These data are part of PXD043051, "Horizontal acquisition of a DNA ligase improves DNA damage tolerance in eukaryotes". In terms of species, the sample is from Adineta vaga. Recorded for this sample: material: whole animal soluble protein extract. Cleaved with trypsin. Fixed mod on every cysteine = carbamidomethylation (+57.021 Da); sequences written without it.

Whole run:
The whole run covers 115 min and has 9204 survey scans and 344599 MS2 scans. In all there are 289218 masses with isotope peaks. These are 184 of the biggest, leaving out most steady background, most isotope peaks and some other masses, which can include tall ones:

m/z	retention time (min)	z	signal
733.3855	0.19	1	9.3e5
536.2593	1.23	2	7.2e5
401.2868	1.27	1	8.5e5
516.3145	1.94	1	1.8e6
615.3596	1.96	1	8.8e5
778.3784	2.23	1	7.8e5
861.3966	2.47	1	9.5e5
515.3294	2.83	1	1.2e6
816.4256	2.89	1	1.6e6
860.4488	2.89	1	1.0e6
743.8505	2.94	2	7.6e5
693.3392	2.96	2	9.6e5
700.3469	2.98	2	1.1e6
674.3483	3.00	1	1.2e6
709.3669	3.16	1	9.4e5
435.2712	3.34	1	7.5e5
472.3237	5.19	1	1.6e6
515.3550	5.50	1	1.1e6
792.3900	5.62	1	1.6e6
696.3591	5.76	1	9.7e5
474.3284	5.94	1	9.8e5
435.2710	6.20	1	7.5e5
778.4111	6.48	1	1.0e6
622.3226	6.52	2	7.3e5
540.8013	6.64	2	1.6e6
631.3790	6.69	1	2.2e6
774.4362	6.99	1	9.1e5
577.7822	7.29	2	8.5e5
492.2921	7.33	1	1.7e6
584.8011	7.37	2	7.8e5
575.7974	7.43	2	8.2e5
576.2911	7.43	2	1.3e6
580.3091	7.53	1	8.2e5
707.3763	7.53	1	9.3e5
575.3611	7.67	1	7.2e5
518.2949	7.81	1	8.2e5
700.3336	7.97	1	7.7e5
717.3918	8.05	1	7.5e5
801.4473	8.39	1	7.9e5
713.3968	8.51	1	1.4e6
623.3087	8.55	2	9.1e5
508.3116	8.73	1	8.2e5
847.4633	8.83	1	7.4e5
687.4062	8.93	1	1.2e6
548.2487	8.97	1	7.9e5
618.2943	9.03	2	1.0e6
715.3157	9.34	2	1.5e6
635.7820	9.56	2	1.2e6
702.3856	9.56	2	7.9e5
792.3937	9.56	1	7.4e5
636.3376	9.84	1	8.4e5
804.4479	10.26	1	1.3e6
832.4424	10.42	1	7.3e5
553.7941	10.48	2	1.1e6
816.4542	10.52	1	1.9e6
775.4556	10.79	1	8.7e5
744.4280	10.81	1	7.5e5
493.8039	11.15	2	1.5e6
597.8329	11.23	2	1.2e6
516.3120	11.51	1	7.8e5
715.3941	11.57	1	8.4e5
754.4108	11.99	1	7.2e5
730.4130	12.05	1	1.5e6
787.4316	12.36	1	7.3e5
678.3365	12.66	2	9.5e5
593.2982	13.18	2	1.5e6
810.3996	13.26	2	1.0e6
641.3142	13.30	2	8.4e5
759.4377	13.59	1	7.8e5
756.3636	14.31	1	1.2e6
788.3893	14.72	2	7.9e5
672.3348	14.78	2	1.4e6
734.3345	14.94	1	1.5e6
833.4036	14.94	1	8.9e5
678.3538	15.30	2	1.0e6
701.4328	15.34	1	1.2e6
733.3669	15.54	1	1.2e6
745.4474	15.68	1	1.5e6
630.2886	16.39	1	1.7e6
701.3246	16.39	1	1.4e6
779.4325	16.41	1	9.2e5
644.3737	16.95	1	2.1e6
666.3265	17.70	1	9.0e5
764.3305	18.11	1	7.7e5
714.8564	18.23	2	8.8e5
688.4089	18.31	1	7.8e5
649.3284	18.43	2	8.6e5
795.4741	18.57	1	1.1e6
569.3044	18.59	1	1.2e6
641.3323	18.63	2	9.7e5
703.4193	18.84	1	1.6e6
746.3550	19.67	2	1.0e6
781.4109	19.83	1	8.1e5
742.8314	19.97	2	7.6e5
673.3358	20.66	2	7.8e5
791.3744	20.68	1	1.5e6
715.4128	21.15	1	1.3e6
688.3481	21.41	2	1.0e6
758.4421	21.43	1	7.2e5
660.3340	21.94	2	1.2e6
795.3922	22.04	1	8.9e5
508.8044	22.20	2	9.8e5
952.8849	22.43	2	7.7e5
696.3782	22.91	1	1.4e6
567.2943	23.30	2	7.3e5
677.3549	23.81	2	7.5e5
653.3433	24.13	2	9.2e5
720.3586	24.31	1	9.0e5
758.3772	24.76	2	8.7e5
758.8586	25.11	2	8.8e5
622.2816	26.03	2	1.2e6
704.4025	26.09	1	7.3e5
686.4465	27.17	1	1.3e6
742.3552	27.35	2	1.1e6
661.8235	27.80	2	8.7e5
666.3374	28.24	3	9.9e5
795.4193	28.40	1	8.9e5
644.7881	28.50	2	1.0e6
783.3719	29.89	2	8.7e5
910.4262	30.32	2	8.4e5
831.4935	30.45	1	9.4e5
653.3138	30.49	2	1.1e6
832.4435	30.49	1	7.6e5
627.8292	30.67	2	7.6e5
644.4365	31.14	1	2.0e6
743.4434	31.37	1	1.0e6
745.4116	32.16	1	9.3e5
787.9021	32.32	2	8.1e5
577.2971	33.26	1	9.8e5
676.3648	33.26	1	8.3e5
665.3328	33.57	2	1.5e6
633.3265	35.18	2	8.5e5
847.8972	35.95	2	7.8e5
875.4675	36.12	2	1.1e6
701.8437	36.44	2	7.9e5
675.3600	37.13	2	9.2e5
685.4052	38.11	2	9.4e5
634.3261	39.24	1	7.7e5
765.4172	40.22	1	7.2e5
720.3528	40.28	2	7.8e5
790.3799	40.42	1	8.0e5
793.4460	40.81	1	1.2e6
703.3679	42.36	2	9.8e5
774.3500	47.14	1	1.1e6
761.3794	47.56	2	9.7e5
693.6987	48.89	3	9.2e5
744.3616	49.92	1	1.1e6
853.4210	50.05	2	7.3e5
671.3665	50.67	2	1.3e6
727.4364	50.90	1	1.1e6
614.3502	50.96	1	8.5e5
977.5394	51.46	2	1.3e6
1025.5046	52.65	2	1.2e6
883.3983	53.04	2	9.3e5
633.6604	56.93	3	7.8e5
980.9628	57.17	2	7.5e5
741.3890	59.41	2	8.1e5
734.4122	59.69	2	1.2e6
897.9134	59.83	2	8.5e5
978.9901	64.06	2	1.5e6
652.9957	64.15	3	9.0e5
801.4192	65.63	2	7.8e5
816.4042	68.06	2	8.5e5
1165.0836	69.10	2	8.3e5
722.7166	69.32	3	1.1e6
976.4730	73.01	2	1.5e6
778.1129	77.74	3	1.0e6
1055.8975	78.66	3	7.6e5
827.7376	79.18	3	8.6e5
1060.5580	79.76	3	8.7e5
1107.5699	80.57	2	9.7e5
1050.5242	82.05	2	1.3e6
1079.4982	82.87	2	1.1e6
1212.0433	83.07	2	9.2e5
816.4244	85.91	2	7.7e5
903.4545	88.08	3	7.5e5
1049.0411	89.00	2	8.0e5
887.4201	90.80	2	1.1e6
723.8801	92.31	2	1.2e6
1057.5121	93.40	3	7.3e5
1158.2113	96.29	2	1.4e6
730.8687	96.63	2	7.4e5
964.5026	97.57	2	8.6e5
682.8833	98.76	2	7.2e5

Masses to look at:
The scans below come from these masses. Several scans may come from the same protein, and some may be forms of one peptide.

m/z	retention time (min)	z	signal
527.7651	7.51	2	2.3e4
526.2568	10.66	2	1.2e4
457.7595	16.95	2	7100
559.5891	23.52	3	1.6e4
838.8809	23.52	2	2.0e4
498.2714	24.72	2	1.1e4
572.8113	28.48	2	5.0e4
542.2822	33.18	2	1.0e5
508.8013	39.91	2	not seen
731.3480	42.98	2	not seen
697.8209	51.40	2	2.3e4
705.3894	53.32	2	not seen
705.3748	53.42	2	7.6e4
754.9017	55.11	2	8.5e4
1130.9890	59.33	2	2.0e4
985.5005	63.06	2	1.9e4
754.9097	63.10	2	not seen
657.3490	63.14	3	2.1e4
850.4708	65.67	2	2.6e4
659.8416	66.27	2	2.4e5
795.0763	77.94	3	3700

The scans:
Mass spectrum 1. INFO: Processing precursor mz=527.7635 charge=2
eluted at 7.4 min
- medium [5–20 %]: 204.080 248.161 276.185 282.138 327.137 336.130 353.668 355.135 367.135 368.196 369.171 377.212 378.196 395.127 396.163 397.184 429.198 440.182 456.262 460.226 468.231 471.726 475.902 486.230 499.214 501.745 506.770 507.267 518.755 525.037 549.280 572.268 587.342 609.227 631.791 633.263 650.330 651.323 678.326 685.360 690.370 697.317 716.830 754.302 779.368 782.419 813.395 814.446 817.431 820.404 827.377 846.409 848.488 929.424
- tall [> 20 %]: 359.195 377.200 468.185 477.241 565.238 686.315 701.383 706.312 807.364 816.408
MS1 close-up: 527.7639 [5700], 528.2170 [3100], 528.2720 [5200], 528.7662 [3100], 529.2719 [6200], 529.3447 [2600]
Fragment assignments: y2 +TK at 248.161; y3 +E at 377.200; y5 +PL at 587.342; y6 +N at 701.383; y7 +D at 816.408; y8++ +H at 477.241; b4 at 468.185; b5 +P at 565.238; b6 +L at 678.326; b7 +E at 807.364; y3-H2O at 359.195; y8-H2O++ at 468.231; b3-H2O at 336.130; a6 at 650.330; a7 at 779.368; parent-H2O++ at 518.755; int(HDN) at 367.135
Top candidate: THDNPLETK
Match confidence: 99%
Runners-up: none in contention

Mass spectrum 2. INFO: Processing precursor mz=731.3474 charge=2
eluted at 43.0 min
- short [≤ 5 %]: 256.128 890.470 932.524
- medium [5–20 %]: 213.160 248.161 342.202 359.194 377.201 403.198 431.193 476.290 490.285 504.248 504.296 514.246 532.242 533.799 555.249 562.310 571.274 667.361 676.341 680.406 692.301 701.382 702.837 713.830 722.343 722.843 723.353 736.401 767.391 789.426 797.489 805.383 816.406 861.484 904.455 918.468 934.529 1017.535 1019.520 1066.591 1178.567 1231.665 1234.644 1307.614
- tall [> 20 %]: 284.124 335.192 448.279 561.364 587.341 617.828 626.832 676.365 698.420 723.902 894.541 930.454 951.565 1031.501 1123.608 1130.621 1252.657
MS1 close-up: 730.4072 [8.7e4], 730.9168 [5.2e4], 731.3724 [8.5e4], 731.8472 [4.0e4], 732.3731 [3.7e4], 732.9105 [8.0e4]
Fragment assignments: y2 +TK at 248.161; y3 +E at 377.201; y4 +L at 490.285; y5 +P at 587.341; y6 +N at 701.382; y7 +D at 816.406; y8 +N at 930.454; y9 +T at 1031.501; y10 +F at 1178.567; y11 +E at 1307.614; y12++ +P at 702.837; b3 +GPE at 284.124; b4 +F at 431.193; b5 +T at 532.242; y3-H2O at 359.194; a3 at 256.128; a4 at 403.198; a5 at 504.248; parent-H2O++ at 722.343; parent-H2O++ M+1 at 722.843
Top candidate: GPEFTNDNPLETK
Match confidence: 99%
Runners-up: none in contention

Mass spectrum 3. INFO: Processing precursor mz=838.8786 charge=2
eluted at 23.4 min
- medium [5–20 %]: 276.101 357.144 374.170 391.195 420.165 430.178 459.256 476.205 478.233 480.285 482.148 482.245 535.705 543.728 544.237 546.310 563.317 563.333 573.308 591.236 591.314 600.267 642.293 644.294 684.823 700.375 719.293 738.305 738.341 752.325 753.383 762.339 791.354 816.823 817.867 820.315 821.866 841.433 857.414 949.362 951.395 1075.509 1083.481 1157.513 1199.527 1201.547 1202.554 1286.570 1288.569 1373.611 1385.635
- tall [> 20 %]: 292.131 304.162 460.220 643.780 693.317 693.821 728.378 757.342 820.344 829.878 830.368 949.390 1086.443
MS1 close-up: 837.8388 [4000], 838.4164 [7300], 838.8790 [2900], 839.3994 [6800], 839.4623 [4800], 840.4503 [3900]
Fragment assignments: y2 +ER at 304.162; y4 +GD at 476.205; y5 +D at 591.236; y6 +Q at 719.293; y7 +T at 820.344; y8 +E at 949.390; y9 +H at 1086.443; y9++ at 543.728; y10 +I at 1199.527; y10++ at 600.267; y11 +S at 1286.570; y11++ at 643.780; y12 +V at 1385.635; y12++ at 693.317; y13++ +Q at 757.342; b2 +YQ at 292.131; b3 +V at 391.195; b4 +S at 478.233; b5 +I at 591.314; b6 +H at 728.378; b7 +E at 857.414; b10 +TQD at 1201.547; b12 +GD at 1373.611; b3-NH3 at 374.170; b4-H2O at 460.220; b5-H2O at 573.308; a5 at 563.317; a6 at 700.375; parent-H2O++ at 829.878; parent-NH3++ at 830.368
Top candidate: YQVSIHETQDGDER
Match confidence: 50%
Runners-up: YQVSLHETQDGDER, 50%

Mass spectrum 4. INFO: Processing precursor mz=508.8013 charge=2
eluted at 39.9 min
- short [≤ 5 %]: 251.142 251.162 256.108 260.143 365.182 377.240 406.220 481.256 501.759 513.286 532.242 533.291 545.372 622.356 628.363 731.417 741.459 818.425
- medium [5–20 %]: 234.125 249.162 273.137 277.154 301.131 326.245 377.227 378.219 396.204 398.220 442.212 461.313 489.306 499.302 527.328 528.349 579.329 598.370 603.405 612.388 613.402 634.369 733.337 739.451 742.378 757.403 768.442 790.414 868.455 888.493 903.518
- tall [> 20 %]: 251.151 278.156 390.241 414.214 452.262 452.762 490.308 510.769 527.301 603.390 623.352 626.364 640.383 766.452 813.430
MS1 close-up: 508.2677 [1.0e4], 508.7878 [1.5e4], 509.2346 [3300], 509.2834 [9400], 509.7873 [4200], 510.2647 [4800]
Fragment assignments: y2 +MK at 278.156; y3 +V at 377.227; y4 +L at 490.308; y5 +L at 603.390; y6 +Y at 766.452; y7 +H at 903.518; y7++ at 452.262; b2 +IH at 251.151; b3 +Y at 414.214; b4 +L at 527.301; b5 +L at 640.383; b6 +V at 739.451; y2-H2O at 260.143; b3-H2O at 396.204; a4 at 499.302; a5 at 612.388; int(YL-CO) at 249.162; int(HY-CO) at 273.137; int(YL) at 277.154; int(HY) at 301.131; int(LLV) at 326.245; int(YLL) at 390.241; int(YLLV) at 489.306
Top candidate: IHYLLVMK
Match confidence: 99%
Runners-up: none in contention

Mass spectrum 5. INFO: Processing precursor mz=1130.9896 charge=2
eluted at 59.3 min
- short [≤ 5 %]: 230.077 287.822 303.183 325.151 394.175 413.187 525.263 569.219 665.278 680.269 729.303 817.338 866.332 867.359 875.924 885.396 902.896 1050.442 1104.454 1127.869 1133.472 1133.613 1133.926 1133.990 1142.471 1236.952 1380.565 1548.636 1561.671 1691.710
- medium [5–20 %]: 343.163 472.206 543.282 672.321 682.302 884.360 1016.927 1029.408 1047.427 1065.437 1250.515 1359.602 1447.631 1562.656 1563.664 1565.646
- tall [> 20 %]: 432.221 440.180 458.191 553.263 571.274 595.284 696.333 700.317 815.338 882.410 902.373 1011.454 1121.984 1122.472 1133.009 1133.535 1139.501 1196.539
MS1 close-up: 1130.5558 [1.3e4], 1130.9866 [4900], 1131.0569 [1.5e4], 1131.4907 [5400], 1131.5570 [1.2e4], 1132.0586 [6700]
Fragment assignments: y2 +QR at 303.183; y3 +E at 432.221; y4 +Y at 595.284; y5 +T at 696.333; y6 +W at 882.410; y7 +E at 1011.454; y8 +Q at 1139.501; y9 +G at 1196.539; y10 +Y at 1359.602; y12 +DS at 1561.671; y16++ at 1016.927; b3 +EVN at 343.163; b4 +D at 458.191; b5 +L at 571.274; b6 +E at 700.317; b7 +D at 815.338; b8 +S at 902.373; b9 +Y at 1065.437; b10 +G at 1122.472; b11 +Q at 1250.515; b13 +EW at 1565.646; b3-H2O at 325.151; b4-H2O at 440.180; b5-H2O at 553.263; b6-H2O at 682.302; b8-H2O at 884.360; b9-H2O at 1047.427; b10-H2O at 1104.454; b13-NH3 at 1548.636; a5 at 543.282; a6 at 672.321; parent-H2O++ at 1121.984; int(ND) at 230.077; int(NDLE) at 472.206
Top candidate: EVNDLEDSYGQEWTYEQR
Match confidence: 99%
Runners-up: none in contention

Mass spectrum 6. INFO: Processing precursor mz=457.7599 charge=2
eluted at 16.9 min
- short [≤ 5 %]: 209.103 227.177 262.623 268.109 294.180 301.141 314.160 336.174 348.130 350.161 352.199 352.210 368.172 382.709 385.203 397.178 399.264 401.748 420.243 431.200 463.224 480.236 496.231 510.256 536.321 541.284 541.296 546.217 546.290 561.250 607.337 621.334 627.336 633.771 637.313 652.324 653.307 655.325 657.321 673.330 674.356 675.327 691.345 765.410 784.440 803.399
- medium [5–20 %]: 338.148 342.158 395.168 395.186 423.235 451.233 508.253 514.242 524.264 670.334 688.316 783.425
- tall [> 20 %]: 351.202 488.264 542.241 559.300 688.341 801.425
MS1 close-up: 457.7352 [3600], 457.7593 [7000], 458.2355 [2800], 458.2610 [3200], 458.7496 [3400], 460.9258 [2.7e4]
Fragment assignments: y2 +FK at 294.180; y3 +G at 351.202; y4 +H at 488.264; y5 +A at 559.300; y6 +E at 688.341; y7 +L at 801.425; b2 +IL at 227.177; b6 at 621.334; y6-H2O at 670.334; y7-H2O at 783.425; int(AH) at 209.103; int(EAH) at 338.148; int(HGF) at 342.158; int(EAHG) at 395.168; int(LEAH) at 451.233
Top candidate: ILEAHGFK
Match confidence: 99%
Runners-up: none in contention

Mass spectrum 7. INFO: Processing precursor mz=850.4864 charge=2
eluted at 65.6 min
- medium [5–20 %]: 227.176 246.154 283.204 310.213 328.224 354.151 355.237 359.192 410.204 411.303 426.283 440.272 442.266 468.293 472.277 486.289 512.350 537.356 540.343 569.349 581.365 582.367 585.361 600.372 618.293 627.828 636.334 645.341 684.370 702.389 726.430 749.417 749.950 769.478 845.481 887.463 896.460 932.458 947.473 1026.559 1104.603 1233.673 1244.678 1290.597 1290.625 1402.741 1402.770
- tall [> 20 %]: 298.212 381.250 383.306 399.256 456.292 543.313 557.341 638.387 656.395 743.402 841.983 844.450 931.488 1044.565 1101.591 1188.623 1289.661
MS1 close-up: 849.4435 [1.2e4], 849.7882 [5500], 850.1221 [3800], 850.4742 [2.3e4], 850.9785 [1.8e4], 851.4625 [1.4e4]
Fragment assignments: y2 +AR at 246.154; y4 +PI at 456.292; y5 +T at 557.341; y7 +GE at 743.402; y8 +T at 844.450; y9 +S at 931.488; y10 +L at 1044.565; y11 +G at 1101.591; y12 +S at 1188.623; y13 +T at 1289.661; y13++ at 645.341; y14 +L at 1402.741; b3 +IAI at 298.212; b4 +L at 411.303; b5 +T at 512.350; b7 +SG at 656.395; b8 +L at 769.478; b13 at 1244.678; y10-H2O at 1026.559; y13-H2O++ at 636.334; y15-H2O++ at 749.417; b6-H2O at 581.365; b7-H2O at 638.387; parent-NH3++ at 841.983; int(IL) at 227.176; int(ILT-H2O) at 310.213; int(ILT) at 328.224; int(LTSG) at 359.192
Top candidate: IAILTSGLSTGETPIAR
Match confidence: 98%
Runners-up: none in contention

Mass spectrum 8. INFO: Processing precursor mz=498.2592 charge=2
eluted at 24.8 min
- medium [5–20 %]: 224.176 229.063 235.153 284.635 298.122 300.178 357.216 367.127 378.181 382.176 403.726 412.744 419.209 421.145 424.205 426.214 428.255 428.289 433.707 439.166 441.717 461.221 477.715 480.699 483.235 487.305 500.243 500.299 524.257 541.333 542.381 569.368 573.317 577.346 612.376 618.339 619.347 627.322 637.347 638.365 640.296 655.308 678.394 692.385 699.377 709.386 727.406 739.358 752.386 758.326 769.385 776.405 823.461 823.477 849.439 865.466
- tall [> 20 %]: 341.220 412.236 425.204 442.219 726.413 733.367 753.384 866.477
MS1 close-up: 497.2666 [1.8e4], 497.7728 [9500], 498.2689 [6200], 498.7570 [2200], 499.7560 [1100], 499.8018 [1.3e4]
Fragment assignments: y3 +PPK at 341.220; y4 +S at 428.255; y5 +L at 541.333; y6 +A at 612.376; y7 +N at 726.413; y8 +P at 823.461; y8++ at 412.236; b7 at 655.308; y7-NH3 at 709.386; y8-NH3++ at 403.726; b4-NH3 at 367.127
Top candidate: DGPNALSPPK
Match confidence: 99%
Runners-up: none in contention

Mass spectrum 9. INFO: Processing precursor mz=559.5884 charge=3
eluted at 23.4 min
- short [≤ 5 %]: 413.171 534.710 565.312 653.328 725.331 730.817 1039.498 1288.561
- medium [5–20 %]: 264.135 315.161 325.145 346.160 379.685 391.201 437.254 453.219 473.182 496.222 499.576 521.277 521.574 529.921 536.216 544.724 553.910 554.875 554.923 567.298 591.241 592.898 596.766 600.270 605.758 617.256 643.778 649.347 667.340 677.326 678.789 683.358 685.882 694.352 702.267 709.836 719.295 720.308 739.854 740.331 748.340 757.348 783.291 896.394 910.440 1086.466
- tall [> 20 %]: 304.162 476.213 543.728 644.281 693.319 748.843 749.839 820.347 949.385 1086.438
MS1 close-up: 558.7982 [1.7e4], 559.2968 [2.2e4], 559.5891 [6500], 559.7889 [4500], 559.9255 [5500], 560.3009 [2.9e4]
Fragment assignments: y2 +ER at 304.162; y4 +GD at 476.213; y5 +D at 591.241; y6 +Q at 719.295; y7 +T at 820.347; y8 +E at 949.385; y9 +H at 1086.438; y9++ at 543.728; y10++ +I at 600.270; y11++ +S at 643.778; y12++ +V at 693.319; y13++ +Q at 757.348; b3 +YQV at 391.201; y6-NH3 at 702.267; y9-H2O++ at 534.710; y13-H2O++ at 748.340; y13-NH3++ at 748.843; b12-NH3++ at 678.789; a2 at 264.135; parent-NH3+++ at 553.910; int(VSIH) at 437.254
Top candidate: YQVSIHETQDGDER
Match confidence: 50%
Runners-up: YQVSLHETQDGDER, 50%

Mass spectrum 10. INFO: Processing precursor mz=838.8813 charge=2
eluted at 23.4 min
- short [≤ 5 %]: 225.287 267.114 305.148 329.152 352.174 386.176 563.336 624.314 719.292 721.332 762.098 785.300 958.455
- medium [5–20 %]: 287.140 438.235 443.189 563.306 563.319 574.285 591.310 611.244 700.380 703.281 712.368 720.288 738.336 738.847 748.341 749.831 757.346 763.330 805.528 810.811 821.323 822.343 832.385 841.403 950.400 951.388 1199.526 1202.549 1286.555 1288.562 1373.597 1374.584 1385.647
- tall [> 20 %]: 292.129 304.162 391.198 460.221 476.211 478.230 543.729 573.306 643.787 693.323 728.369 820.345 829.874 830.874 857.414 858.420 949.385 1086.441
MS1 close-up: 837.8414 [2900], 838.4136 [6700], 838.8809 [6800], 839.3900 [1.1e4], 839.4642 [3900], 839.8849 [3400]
Fragment assignments: y2 +ER at 304.162; y4 +GD at 476.211; y6 +QD at 719.292; y7 +T at 820.345; y8 +E at 949.385; y9 +H at 1086.441; y9++ at 543.729; y10 +I at 1199.526; y11 +S at 1286.555; y11++ at 643.787; y12 +V at 1385.647; y12++ at 693.323; y13++ +Q at 757.346; b2 +YQ at 292.129; b3 +V at 391.198; b4 +S at 478.230; b5 +I at 591.310; b6 +H at 728.369; b7 +E at 857.414; b8 +T at 958.455; b12 at 1373.597; y2-NH3 at 287.140; y13-H2O++ at 748.341; b4-H2O at 460.221; b5-H2O at 573.306; b5-NH3 at 574.285; a5 at 563.319; a6 at 700.380; parent-H2O++ at 829.874
Top candidate: YQVSIHETQDGDER
Match confidence: 50%
Runners-up: YQVSLHETQDGDER, 50%

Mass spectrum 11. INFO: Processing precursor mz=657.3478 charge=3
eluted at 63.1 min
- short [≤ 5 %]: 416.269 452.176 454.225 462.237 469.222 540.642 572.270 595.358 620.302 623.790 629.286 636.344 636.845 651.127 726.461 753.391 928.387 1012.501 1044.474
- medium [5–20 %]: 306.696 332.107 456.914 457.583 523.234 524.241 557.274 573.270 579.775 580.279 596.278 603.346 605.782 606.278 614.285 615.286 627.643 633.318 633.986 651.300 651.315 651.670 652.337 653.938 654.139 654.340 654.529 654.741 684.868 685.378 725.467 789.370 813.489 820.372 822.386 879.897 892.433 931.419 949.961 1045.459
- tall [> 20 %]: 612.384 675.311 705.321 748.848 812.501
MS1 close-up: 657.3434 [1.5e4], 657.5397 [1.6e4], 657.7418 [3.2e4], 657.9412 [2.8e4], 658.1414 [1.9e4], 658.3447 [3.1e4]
Fragment assignments: y5 at 612.384; y5++ at 306.696; y6 +L at 725.467; y7 +S at 812.501; b4 at 462.237; b6 +QD at 705.321; b8 +PE at 931.419; b9 +N at 1045.459; b9++ at 523.234; b10++ +L at 579.775; y5-NH3 at 595.358; b5-NH3 at 573.270; b11-H2O++ at 614.285; parent-NH3+++ at 651.670
Top candidate: ADFKQDPENLSLPVLQR
Match confidence: 99%
Runners-up: none in contention

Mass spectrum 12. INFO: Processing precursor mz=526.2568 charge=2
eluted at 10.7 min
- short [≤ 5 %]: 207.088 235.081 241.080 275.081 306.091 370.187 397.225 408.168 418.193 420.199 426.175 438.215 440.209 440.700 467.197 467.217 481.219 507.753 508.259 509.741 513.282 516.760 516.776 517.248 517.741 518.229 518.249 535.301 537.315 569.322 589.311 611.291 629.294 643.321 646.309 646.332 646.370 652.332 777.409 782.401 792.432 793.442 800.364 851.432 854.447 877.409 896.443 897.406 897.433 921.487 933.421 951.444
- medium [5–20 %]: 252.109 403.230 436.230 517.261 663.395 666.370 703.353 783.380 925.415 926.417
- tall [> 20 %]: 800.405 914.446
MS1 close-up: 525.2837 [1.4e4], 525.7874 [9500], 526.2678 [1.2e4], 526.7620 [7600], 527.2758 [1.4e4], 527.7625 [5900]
Fragment assignments: y3 +VER at 403.230; y4 +W at 589.311; y5 +G at 646.332; y6 +G at 703.353; y7 +P at 800.405; y8 +N at 914.446; b2 +HN at 252.109; y7-H2O at 782.401; y7-NH3 at 783.380; y8-H2O at 896.443; y8-NH3 at 897.433; b2-NH3 at 235.081; parent-H2O++ at 517.248; parent-NH3++ at 517.741
Top candidate: HNPGGWVER
Match confidence: 99%
Runners-up: none in contention

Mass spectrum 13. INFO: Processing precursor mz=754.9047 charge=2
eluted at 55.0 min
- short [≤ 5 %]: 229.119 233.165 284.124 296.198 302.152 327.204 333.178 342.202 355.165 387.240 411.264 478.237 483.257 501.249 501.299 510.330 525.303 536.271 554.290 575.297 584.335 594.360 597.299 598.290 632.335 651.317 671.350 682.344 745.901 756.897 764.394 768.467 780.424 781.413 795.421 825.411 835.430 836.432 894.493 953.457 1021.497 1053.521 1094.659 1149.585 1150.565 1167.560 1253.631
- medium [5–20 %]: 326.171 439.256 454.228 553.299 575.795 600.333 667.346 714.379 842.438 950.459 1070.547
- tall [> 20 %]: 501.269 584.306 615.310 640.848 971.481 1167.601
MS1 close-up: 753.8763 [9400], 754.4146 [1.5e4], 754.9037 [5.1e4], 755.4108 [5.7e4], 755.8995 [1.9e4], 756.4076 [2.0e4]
Fragment assignments: y3 +DAK at 333.178; y5 +PA at 501.269; y6 +N at 615.310; y7 +V at 714.379; y8 +Q at 842.438; y9 +E at 971.481; y10 +V at 1070.547; y11 +P at 1167.601; y11++ at 584.306; y12++ +I at 640.848; b2 +LD at 229.119; b3 +I at 342.202; b4 +P at 439.256; b7 +VEQ at 795.421; b8 +V at 894.493; y5-H2O at 483.257; y6-H2O at 597.299; y6-NH3 at 598.290; y8-NH3 at 825.411; y10-NH3 at 1053.521; y11-H2O at 1149.585; y11-NH3 at 1150.565; y11-H2O++ at 575.297; y11-NH3++ at 575.795; y12-NH3++ at 632.335; a4 at 411.264; parent-H2O++ at 745.901; int(PAD) at 284.124; int(DIP) at 326.171; int(PADA) at 355.165; int(PVEQ) at 454.228; int(PVEQV) at 553.299; int(PVEQVN) at 667.346
Top candidate: LDIPVEQVNPADAK
Match confidence: 99%
Runners-up: none in contention

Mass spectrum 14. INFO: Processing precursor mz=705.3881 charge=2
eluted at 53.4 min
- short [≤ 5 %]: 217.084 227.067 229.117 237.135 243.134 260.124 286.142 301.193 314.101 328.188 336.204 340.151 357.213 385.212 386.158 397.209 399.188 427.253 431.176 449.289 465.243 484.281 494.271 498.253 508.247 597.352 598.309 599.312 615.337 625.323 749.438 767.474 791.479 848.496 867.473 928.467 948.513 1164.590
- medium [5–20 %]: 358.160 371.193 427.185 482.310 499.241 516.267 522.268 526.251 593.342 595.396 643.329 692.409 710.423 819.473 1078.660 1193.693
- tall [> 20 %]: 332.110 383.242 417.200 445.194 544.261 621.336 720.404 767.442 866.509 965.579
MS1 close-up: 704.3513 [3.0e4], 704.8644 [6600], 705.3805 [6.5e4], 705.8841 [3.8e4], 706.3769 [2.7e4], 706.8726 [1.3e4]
Fragment assignments: y3 +HVK at 383.242; y4 +V at 482.310; y5 +I at 595.396; y6 +D at 710.423; y7 +G at 767.442; y8 +V at 866.509; y9 +V at 965.579; y10 +L at 1078.660; y11 +D at 1193.693; y11++ at 597.352; b2 +SE at 217.084; b3 +D at 332.110; b4 +L at 445.194; b5 +V at 544.261; b6 +V at 643.329; b9 +GDI at 928.467; b11 +VH at 1164.590; y6-H2O at 692.409; y7-H2O at 749.438; y8-H2O at 848.496; b3-H2O at 314.101; b4-H2O at 427.185; b5-H2O at 526.251; b6-H2O at 625.323; a4 at 417.200; a5 at 516.267; a6 at 615.337; int(DL) at 229.117; int(VH) at 237.135; int(GDI) at 286.142; int(DLV) at 328.188; int(VHV) at 336.204; int(EDL-H2O) at 340.151; int(EDL) at 358.160; int(VVGD) at 371.193; int(VGDI) at 385.212; int(IVHV) at 449.289; int(DIVH) at 465.243
Top candidate: SEDLVVGDIVHVK
Match confidence: 99%
Runners-up: none in contention

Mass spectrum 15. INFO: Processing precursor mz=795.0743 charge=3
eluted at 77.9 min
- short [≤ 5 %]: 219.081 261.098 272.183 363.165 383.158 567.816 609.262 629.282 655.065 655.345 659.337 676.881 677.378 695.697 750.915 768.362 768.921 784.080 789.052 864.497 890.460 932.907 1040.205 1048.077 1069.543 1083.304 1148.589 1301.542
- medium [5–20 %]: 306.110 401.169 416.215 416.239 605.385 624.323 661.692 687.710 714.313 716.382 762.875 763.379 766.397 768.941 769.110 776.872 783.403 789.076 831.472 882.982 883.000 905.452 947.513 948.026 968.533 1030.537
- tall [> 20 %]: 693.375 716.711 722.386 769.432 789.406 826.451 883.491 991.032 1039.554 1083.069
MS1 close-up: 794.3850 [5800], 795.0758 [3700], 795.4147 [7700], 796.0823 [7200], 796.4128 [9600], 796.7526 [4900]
Fragment assignments: y5 at 605.385; y7 +PE at 831.472; y7++ at 416.239; y8 +H at 968.533; y11++ +LRD at 676.881; y13++ +AL at 768.941; y14++ +D at 826.451; y15++ +I at 883.000; y16++ +E at 947.513; y17++ +S at 991.032; y18++ +P at 1039.554; y18+++ at 693.375; y19++ +S at 1083.069; y19+++ at 722.386; y20++ +M at 1148.589; b2 +SM at 219.081; b3 +S at 306.110; b14++ at 776.872; b19++ at 1069.543; y18-H2O++ at 1030.537; b7-H2O at 714.313; b14-NH3++ at 768.362; parent-H2O+++ at 789.076; parent-NH3+++ at 789.406; int(SPSE) at 401.169; y11++ M+1 at 677.378
Top candidate: SMSPSEIDALLRDHPEIVFAR
Match confidence: 99%
Runners-up: none in contention

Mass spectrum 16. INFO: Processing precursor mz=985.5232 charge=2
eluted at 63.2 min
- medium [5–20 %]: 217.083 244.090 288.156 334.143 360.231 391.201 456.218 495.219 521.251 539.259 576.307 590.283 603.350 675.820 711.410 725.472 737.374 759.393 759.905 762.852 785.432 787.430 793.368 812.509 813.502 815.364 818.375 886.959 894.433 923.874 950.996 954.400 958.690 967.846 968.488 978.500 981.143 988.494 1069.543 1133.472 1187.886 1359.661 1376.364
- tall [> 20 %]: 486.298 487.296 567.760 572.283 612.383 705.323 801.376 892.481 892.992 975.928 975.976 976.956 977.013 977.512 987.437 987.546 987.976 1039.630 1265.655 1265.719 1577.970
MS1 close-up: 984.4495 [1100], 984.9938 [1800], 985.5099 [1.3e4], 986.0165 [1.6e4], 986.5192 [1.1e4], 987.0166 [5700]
The same neutral mass as scan 11, in a different charge state and at about the same time. The peaks in common include scan 11's b6, y5, y6 and y7.
Fragment assignments: y5 at 612.383; y6 +L at 725.472; y7 +S at 812.509; y9 +NL at 1039.630; y11 +PE at 1265.719; y15++ at 892.481; b3 +ADF at 334.143; b5 +KQ at 590.283; b6 +D at 705.323; b5-H2O at 572.283; parent-NH3++ at 977.013; int(DFK) at 391.201
Top candidate: ADFKQDPENLSLPVLQR
Match confidence: 99%
Runners-up: none in contention

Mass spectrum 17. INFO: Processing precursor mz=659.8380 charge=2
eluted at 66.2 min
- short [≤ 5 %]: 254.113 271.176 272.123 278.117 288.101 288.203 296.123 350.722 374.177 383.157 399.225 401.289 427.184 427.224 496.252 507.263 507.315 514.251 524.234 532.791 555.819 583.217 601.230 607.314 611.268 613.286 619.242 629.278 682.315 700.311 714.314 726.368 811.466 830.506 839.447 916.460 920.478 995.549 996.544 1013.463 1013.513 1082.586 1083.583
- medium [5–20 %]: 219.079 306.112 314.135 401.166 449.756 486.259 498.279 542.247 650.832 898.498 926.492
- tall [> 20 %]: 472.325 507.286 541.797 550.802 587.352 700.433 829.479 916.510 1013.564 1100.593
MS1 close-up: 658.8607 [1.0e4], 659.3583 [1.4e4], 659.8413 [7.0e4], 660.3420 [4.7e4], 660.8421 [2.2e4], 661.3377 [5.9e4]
Compared with scan 15, the neutral mass is about 1064.54 Da lighter. Recurring here: scan 15's b2 and b3. Moved by the same mass, divided by the ion's charge: scan 15's y15++ to 350.722 (y6++ here), y18++ to 507.286 (y9++ here), y19++ to 550.802 (y10++ here).
Fragment assignments: y2 +LR at 288.203; y3 +L at 401.289; y4 +A at 472.325; y5 +D at 587.352; y6 +I at 700.433; y6++ at 350.722; y7 +E at 829.479; y8 +S at 916.510; y9 +P at 1013.564; y9++ at 507.286; y10 +S at 1100.593; y10++ at 550.802; b2 +SM at 219.079; b3 +S at 306.112; b6 +PSE at 619.242; y2-NH3 at 271.176; y7-H2O at 811.466; y8-H2O at 898.498; y8-H2O++ at 449.756; y9-H2O at 995.549; y9-NH3 at 996.544; y9-H2O++ at 498.279; y10-H2O at 1082.586; y10-H2O++ at 541.797; y11-H2O++ at 607.314; b3-H2O at 288.101; b6-H2O at 601.230; b7-H2O at 714.314; b10-H2O at 1013.463; a3 at 278.117; parent-H2O++ at 650.832; int(SPS-H2O) at 254.113; int(SPS) at 272.123; int(PSE-H2O) at 296.123; int(PSE) at 314.135; int(SPSE) at 401.166; int(PSEID) at 542.247; int(PSEIDA) at 613.286
Top candidate: SMSPSEIDALLR
Match confidence: 99%
Runners-up: none in contention

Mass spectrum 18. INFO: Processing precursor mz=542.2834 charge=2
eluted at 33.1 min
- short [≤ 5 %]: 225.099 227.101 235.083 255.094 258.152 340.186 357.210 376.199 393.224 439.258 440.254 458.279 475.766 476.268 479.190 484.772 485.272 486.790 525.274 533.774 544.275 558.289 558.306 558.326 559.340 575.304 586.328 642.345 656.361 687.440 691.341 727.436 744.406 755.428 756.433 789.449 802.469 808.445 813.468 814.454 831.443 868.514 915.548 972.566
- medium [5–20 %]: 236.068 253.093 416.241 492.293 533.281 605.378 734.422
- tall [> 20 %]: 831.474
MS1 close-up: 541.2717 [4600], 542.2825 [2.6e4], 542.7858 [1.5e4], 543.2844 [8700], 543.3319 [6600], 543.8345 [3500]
Relative to scan 15, this peptide measures about 1299.65 Da lighter. The peaks in common include scan 15's y5, y7 and y7++.
Fragment assignments: y3 +FAR at 393.224; y4 +V at 492.293; y5 +I at 605.378; y6 +E at 734.422; y7 +P at 831.474; y7++ at 416.241; y8++ +H at 484.772; b2 +DH at 253.093; b4 +PE at 479.190; b6 +IV at 691.341; y3-NH3 at 376.199; y7-H2O at 813.468; y7-NH3 at 814.454; y8-H2O++ at 475.766; b2-H2O at 235.083; a2 at 225.099; parent-H2O++ at 533.281; parent-NH3++ at 533.774; int(PE) at 227.101; int(PEI) at 340.186; int(PEIV) at 439.258; int(PEIVF) at 586.328; y8++ M+1 at 485.272
Top candidate: DHPEIVFAR
Match confidence: 99%
Runners-up: none in contention

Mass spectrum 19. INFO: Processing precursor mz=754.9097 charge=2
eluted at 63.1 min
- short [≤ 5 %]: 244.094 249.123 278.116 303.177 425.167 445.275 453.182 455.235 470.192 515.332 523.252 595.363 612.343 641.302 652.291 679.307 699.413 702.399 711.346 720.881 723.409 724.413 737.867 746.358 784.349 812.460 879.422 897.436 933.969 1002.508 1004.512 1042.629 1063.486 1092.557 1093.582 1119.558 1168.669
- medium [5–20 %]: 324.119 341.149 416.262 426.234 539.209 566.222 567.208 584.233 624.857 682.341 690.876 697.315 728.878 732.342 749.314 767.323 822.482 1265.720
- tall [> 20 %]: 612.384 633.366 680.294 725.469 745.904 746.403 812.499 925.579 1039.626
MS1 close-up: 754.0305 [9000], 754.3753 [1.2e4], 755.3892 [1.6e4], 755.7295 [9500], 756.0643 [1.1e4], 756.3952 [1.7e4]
Relative to scan 11, this peptide measures about 461.22 Da lighter. Recurring here: that scan's y5, y6 and y7. Shifted by that mass: that scan's b8 to 470.192 (b4 here), b9 to 584.233 (b5 here).
Fragment assignments: y2 +QR at 303.177; y3 +L at 416.262; y4 +V at 515.332; y5 +P at 612.384; y6 +L at 725.469; y7 +S at 812.499; y8 +L at 925.579; y9 +N at 1039.626; y10 +E at 1168.669; y11 +P at 1265.720; y11++ at 633.366; y12++ +D at 690.876; b2 +QD at 244.094; b3 +P at 341.149; b4 +E at 470.192; b5 +N at 584.233; b6 +L at 697.315; b7 +S at 784.349; b8 +L at 897.436; y5-NH3 at 595.363; y11-NH3++ at 624.857; b3-NH3 at 324.119; b5-H2O at 566.222; b5-NH3 at 567.208; b6-H2O at 679.307; b6-NH3 at 680.294; b7-NH3 at 767.323; b8-H2O at 879.422; parent-H2O++ at 745.904; parent-NH3++ at 746.403
Top candidate: QDPENLSLPVLQR
Match confidence: 99%
Runners-up: none in contention

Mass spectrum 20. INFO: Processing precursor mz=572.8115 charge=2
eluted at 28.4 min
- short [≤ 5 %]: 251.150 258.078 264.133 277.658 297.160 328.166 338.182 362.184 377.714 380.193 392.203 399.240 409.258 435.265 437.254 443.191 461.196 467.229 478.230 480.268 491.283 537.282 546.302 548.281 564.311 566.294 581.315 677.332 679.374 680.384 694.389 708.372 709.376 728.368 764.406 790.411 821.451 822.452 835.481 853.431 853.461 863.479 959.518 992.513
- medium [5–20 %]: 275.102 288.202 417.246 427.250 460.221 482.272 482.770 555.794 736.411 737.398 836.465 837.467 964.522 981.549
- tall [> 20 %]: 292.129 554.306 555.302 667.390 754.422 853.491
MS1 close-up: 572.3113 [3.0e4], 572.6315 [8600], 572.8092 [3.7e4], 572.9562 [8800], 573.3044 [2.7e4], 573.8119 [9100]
Fragment assignments: y2 +IR at 288.202; y3 +E at 417.246; y4 +H at 554.306; y4++ at 277.658; y5 +I at 667.390; y6 +S at 754.422; y6++ at 377.714; y7 +V at 853.491; y7++ at 427.250; y8 +Q at 981.549; y8++ at 491.283; b2 +YQ at 292.129; b4 +VS at 478.230; b6 +IH at 728.368; y3-H2O at 399.240; y4-NH3 at 537.282; y6-H2O at 736.411; y6-NH3 at 737.398; y7-H2O at 835.481; y7-NH3 at 836.465; y8-NH3 at 964.522; y8-H2O++ at 482.272; y8-NH3++ at 482.770; b2-NH3 at 275.102; b4-H2O at 460.221; a2 at 264.133; int(IH) at 251.150; int(SIH) at 338.182; int(IHE-H2O) at 362.184; int(IHE) at 380.193; int(VSIH) at 437.254; int(SIHE) at 467.229; y7-NH3 M+1 at 837.467
Top candidate: YQVSIHEIR
Match confidence: 99%
Runners-up: none in contention

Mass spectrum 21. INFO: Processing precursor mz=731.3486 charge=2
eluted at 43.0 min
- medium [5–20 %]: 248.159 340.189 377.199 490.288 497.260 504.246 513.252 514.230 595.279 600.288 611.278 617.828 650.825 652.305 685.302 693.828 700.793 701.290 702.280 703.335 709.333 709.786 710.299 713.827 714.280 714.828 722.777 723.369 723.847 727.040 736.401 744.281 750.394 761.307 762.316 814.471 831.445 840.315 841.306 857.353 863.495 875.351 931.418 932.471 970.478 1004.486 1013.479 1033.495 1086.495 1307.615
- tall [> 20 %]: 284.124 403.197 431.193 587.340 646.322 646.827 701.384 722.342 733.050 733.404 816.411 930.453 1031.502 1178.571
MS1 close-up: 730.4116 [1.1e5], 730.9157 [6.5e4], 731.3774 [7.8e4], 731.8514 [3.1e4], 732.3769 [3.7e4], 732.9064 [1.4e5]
The same precursor as scan 2 and at about the same time. Recurring here: scan 2's y4, y5, y6, y7, y8, y9, y10 and y11.
Fragment assignments: y2 +TK at 248.159; y3 +E at 377.199; y4 +L at 490.288; y5 +P at 587.340; y6 +N at 701.384; y7 +D at 816.411; y8 +N at 930.453; y9 +T at 1031.502; y10 +F at 1178.571; y11 +E at 1307.615; b3 +GPE at 284.124; b4 +F at 431.193; b7 +TND at 761.307; b8 +N at 875.351; y12-H2O++ at 693.828; b5-H2O at 514.230; b7-NH3 at 744.281; a4 at 403.197; parent-H2O++ at 722.342; int(PLE) at 340.189
Top candidate: GPEFTNDNPLETK
Match confidence: 99%
Runners-up: none in contention

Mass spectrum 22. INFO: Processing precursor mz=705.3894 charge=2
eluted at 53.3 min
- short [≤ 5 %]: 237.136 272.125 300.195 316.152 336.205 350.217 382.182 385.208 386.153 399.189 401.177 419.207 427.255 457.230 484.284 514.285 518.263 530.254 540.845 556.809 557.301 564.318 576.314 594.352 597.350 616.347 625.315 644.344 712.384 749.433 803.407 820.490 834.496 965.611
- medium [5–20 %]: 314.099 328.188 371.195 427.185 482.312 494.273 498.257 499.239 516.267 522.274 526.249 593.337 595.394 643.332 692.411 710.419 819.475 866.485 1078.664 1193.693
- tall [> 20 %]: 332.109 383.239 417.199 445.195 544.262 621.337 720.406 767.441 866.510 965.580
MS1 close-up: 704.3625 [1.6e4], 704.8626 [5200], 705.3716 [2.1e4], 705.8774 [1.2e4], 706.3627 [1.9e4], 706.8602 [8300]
The same precursor as scan 14 and at about the same time. Recurring here: scan 14's y5, y6, y7, y8, y9, y10, y11 and y11++.
Fragment assignments: y3 +HVK at 383.239; y4 +V at 482.312; y5 +I at 595.394; y6 +D at 710.419; y7 +G at 767.441; y8 +V at 866.510; y9 +V at 965.580; y10 +L at 1078.664; y11 +D at 1193.693; y11++ at 597.350; b3 +SED at 332.109; b4 +L at 445.195; b5 +V at 544.262; b6 +V at 643.332; y6-H2O at 692.411; y7-H2O at 749.433; b3-H2O at 314.099; b4-H2O at 427.185; b5-H2O at 526.249; b6-H2O at 625.315; a4 at 417.199; a5 at 516.267; int(VH) at 237.136; int(VGD) at 272.125; int(DLV) at 328.188; int(VHV) at 336.205; int(IVH) at 350.217; int(VVGD) at 371.195; int(VGDI) at 385.208; int(DLVV) at 427.255; int(EDLV) at 457.230
Top candidate: SEDLVVGDIVHVK
Match confidence: 99%
Runners-up: none in contention

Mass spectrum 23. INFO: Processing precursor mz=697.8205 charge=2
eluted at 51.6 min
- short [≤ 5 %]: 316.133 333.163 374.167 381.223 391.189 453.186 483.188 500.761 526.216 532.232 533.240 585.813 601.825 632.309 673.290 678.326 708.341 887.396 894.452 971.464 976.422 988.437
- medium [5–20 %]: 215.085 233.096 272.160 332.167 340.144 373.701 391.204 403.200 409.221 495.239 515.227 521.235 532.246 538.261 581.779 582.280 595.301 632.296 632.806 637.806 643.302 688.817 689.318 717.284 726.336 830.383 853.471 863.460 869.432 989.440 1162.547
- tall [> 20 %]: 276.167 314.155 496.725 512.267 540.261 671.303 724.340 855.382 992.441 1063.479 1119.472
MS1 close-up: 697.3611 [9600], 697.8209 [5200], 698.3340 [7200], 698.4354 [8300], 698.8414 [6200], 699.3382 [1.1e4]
Fragment assignments: y2 +TR at 276.167; y3 +D at 391.189; y4 +F at 538.261; y5 +W at 724.340; y6 +M at 855.382; y7 +H at 992.441; y7++ at 496.725; y8 +A at 1063.479; y8++ at 532.246; y9 +V at 1162.547; y9++ at 581.779; y10++ +T at 632.296; b2 +MT at 233.096; b3 +V at 332.167; b4 +A at 403.200; b5 +H at 540.261; b6 +M at 671.303; b9 +WFD at 1119.472; y3-NH3 at 374.167; y4-NH3 at 521.235; b2-H2O at 215.085; b3-H2O at 314.155; a5 at 512.267; a6 at 643.302; parent-H2O++ at 688.817; parent-NH3++ at 689.318; int(TVA) at 272.160; int(AHM) at 340.144; int(TVAH) at 409.221; y9++ M+1 at 582.280
Top candidate: MTVAHMWFDTR
Match confidence: 99%
Runners-up: none in contention

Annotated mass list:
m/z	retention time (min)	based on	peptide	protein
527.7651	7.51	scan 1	THDNPLETK	a variant or close relative of Sodium/potassium-transporting ATPase subunit alpha (A0A813VFH9)
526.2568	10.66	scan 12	HNPGGWVER	a variant or close relative of Sodium/potassium-transporting ATPase subunit alpha (A0A813VFH9)
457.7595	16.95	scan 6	ILEAHGFK	a variant or close relative of Sodium/potassium-transporting ATPase subunit alpha (A0A813VFH9)
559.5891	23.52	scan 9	YQVSIHETQDGDER (I or L uncertain)	a variant or close relative of Sodium/potassium-transporting ATPase subunit alpha (A0A813VFH9)
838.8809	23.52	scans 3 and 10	YQVSIHETQDGDER (I or L uncertain)	a variant or close relative of Sodium/potassium-transporting ATPase subunit alpha (A0A813VFH9)
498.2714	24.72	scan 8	DGPNALSPPK	a variant or close relative of Sodium/potassium-transporting ATPase subunit alpha (A0A813VFH9)
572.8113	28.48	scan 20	YQVSIHEIR	a variant or close relative of Sodium/potassium-transporting ATPase subunit alpha (A0A813VFH9)
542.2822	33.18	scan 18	DHPEIVFAR	a variant or close relative of Sodium/potassium-transporting ATPase subunit alpha (A0A813VFH9)
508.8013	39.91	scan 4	IHYLLVMK	a variant or close relative of Sodium/potassium-transporting ATPase subunit alpha (A0A813VFH9)
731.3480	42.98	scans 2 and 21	GPEFTNDNPLETK	a variant or close relative of Sodium/potassium-transporting ATPase subunit alpha (A0A813VFH9)
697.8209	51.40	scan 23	MTVAHMWFDTR	a variant or close relative of Sodium/potassium-transporting ATPase subunit alpha (A0A813VFH9)
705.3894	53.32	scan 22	SEDLVVGDIVHVK	a variant or close relative of Sodium/potassium-transporting ATPase subunit alpha (A0A813VFH9)
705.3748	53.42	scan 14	SEDLVVGDIVHVK	a variant or close relative of Sodium/potassium-transporting ATPase subunit alpha (A0A813VFH9)
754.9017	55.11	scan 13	LDIPVEQVNPADAK	a variant or close relative of Sodium/potassium-transporting ATPase subunit alpha (A0A813VFH9)
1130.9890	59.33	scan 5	EVNDLEDSYGQEWTYEQR	a variant or close relative of Sodium/potassium-transporting ATPase subunit alpha (A0A813VFH9)
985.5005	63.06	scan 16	ADFKQDPENLSLPVLQR	a variant or close relative of Sodium/potassium-transporting ATPase subunit alpha (A0A813VFH9)
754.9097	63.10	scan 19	QDPENLSLPVLQR	a variant or close relative of Sodium/potassium-transporting ATPase subunit alpha (A0A813VFH9)
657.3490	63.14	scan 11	ADFKQDPENLSLPVLQR	a variant or close relative of Sodium/potassium-transporting ATPase subunit alpha (A0A813VFH9)
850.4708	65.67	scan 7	IAILTSGLSTGETPIAR	a variant or close relative of Sodium/potassium-transporting ATPase subunit alpha (A0A813VFH9)
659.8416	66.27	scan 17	SMSPSEIDALLR	a variant or close relative of Sodium/potassium-transporting ATPase subunit alpha (A0A813VFH9)
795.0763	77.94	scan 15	SMSPSEIDALLRDHPEIVFAR	a variant or close relative of Sodium/potassium-transporting ATPase subunit alpha (A0A813VFH9)

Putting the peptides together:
- Scans 1, 2, 3, 4, 5, 6, 7, 8, 9, 10, 11, 12, 13, 14, 15, 16, 17, 18, 19, 20, 21, 22 and 23: 18 peptides of Sodium/potassium-transporting ATPase subunit alpha (EDS130_LOCUS7009, A0A813VFH9, Adineta ricciae) or of its close relatives.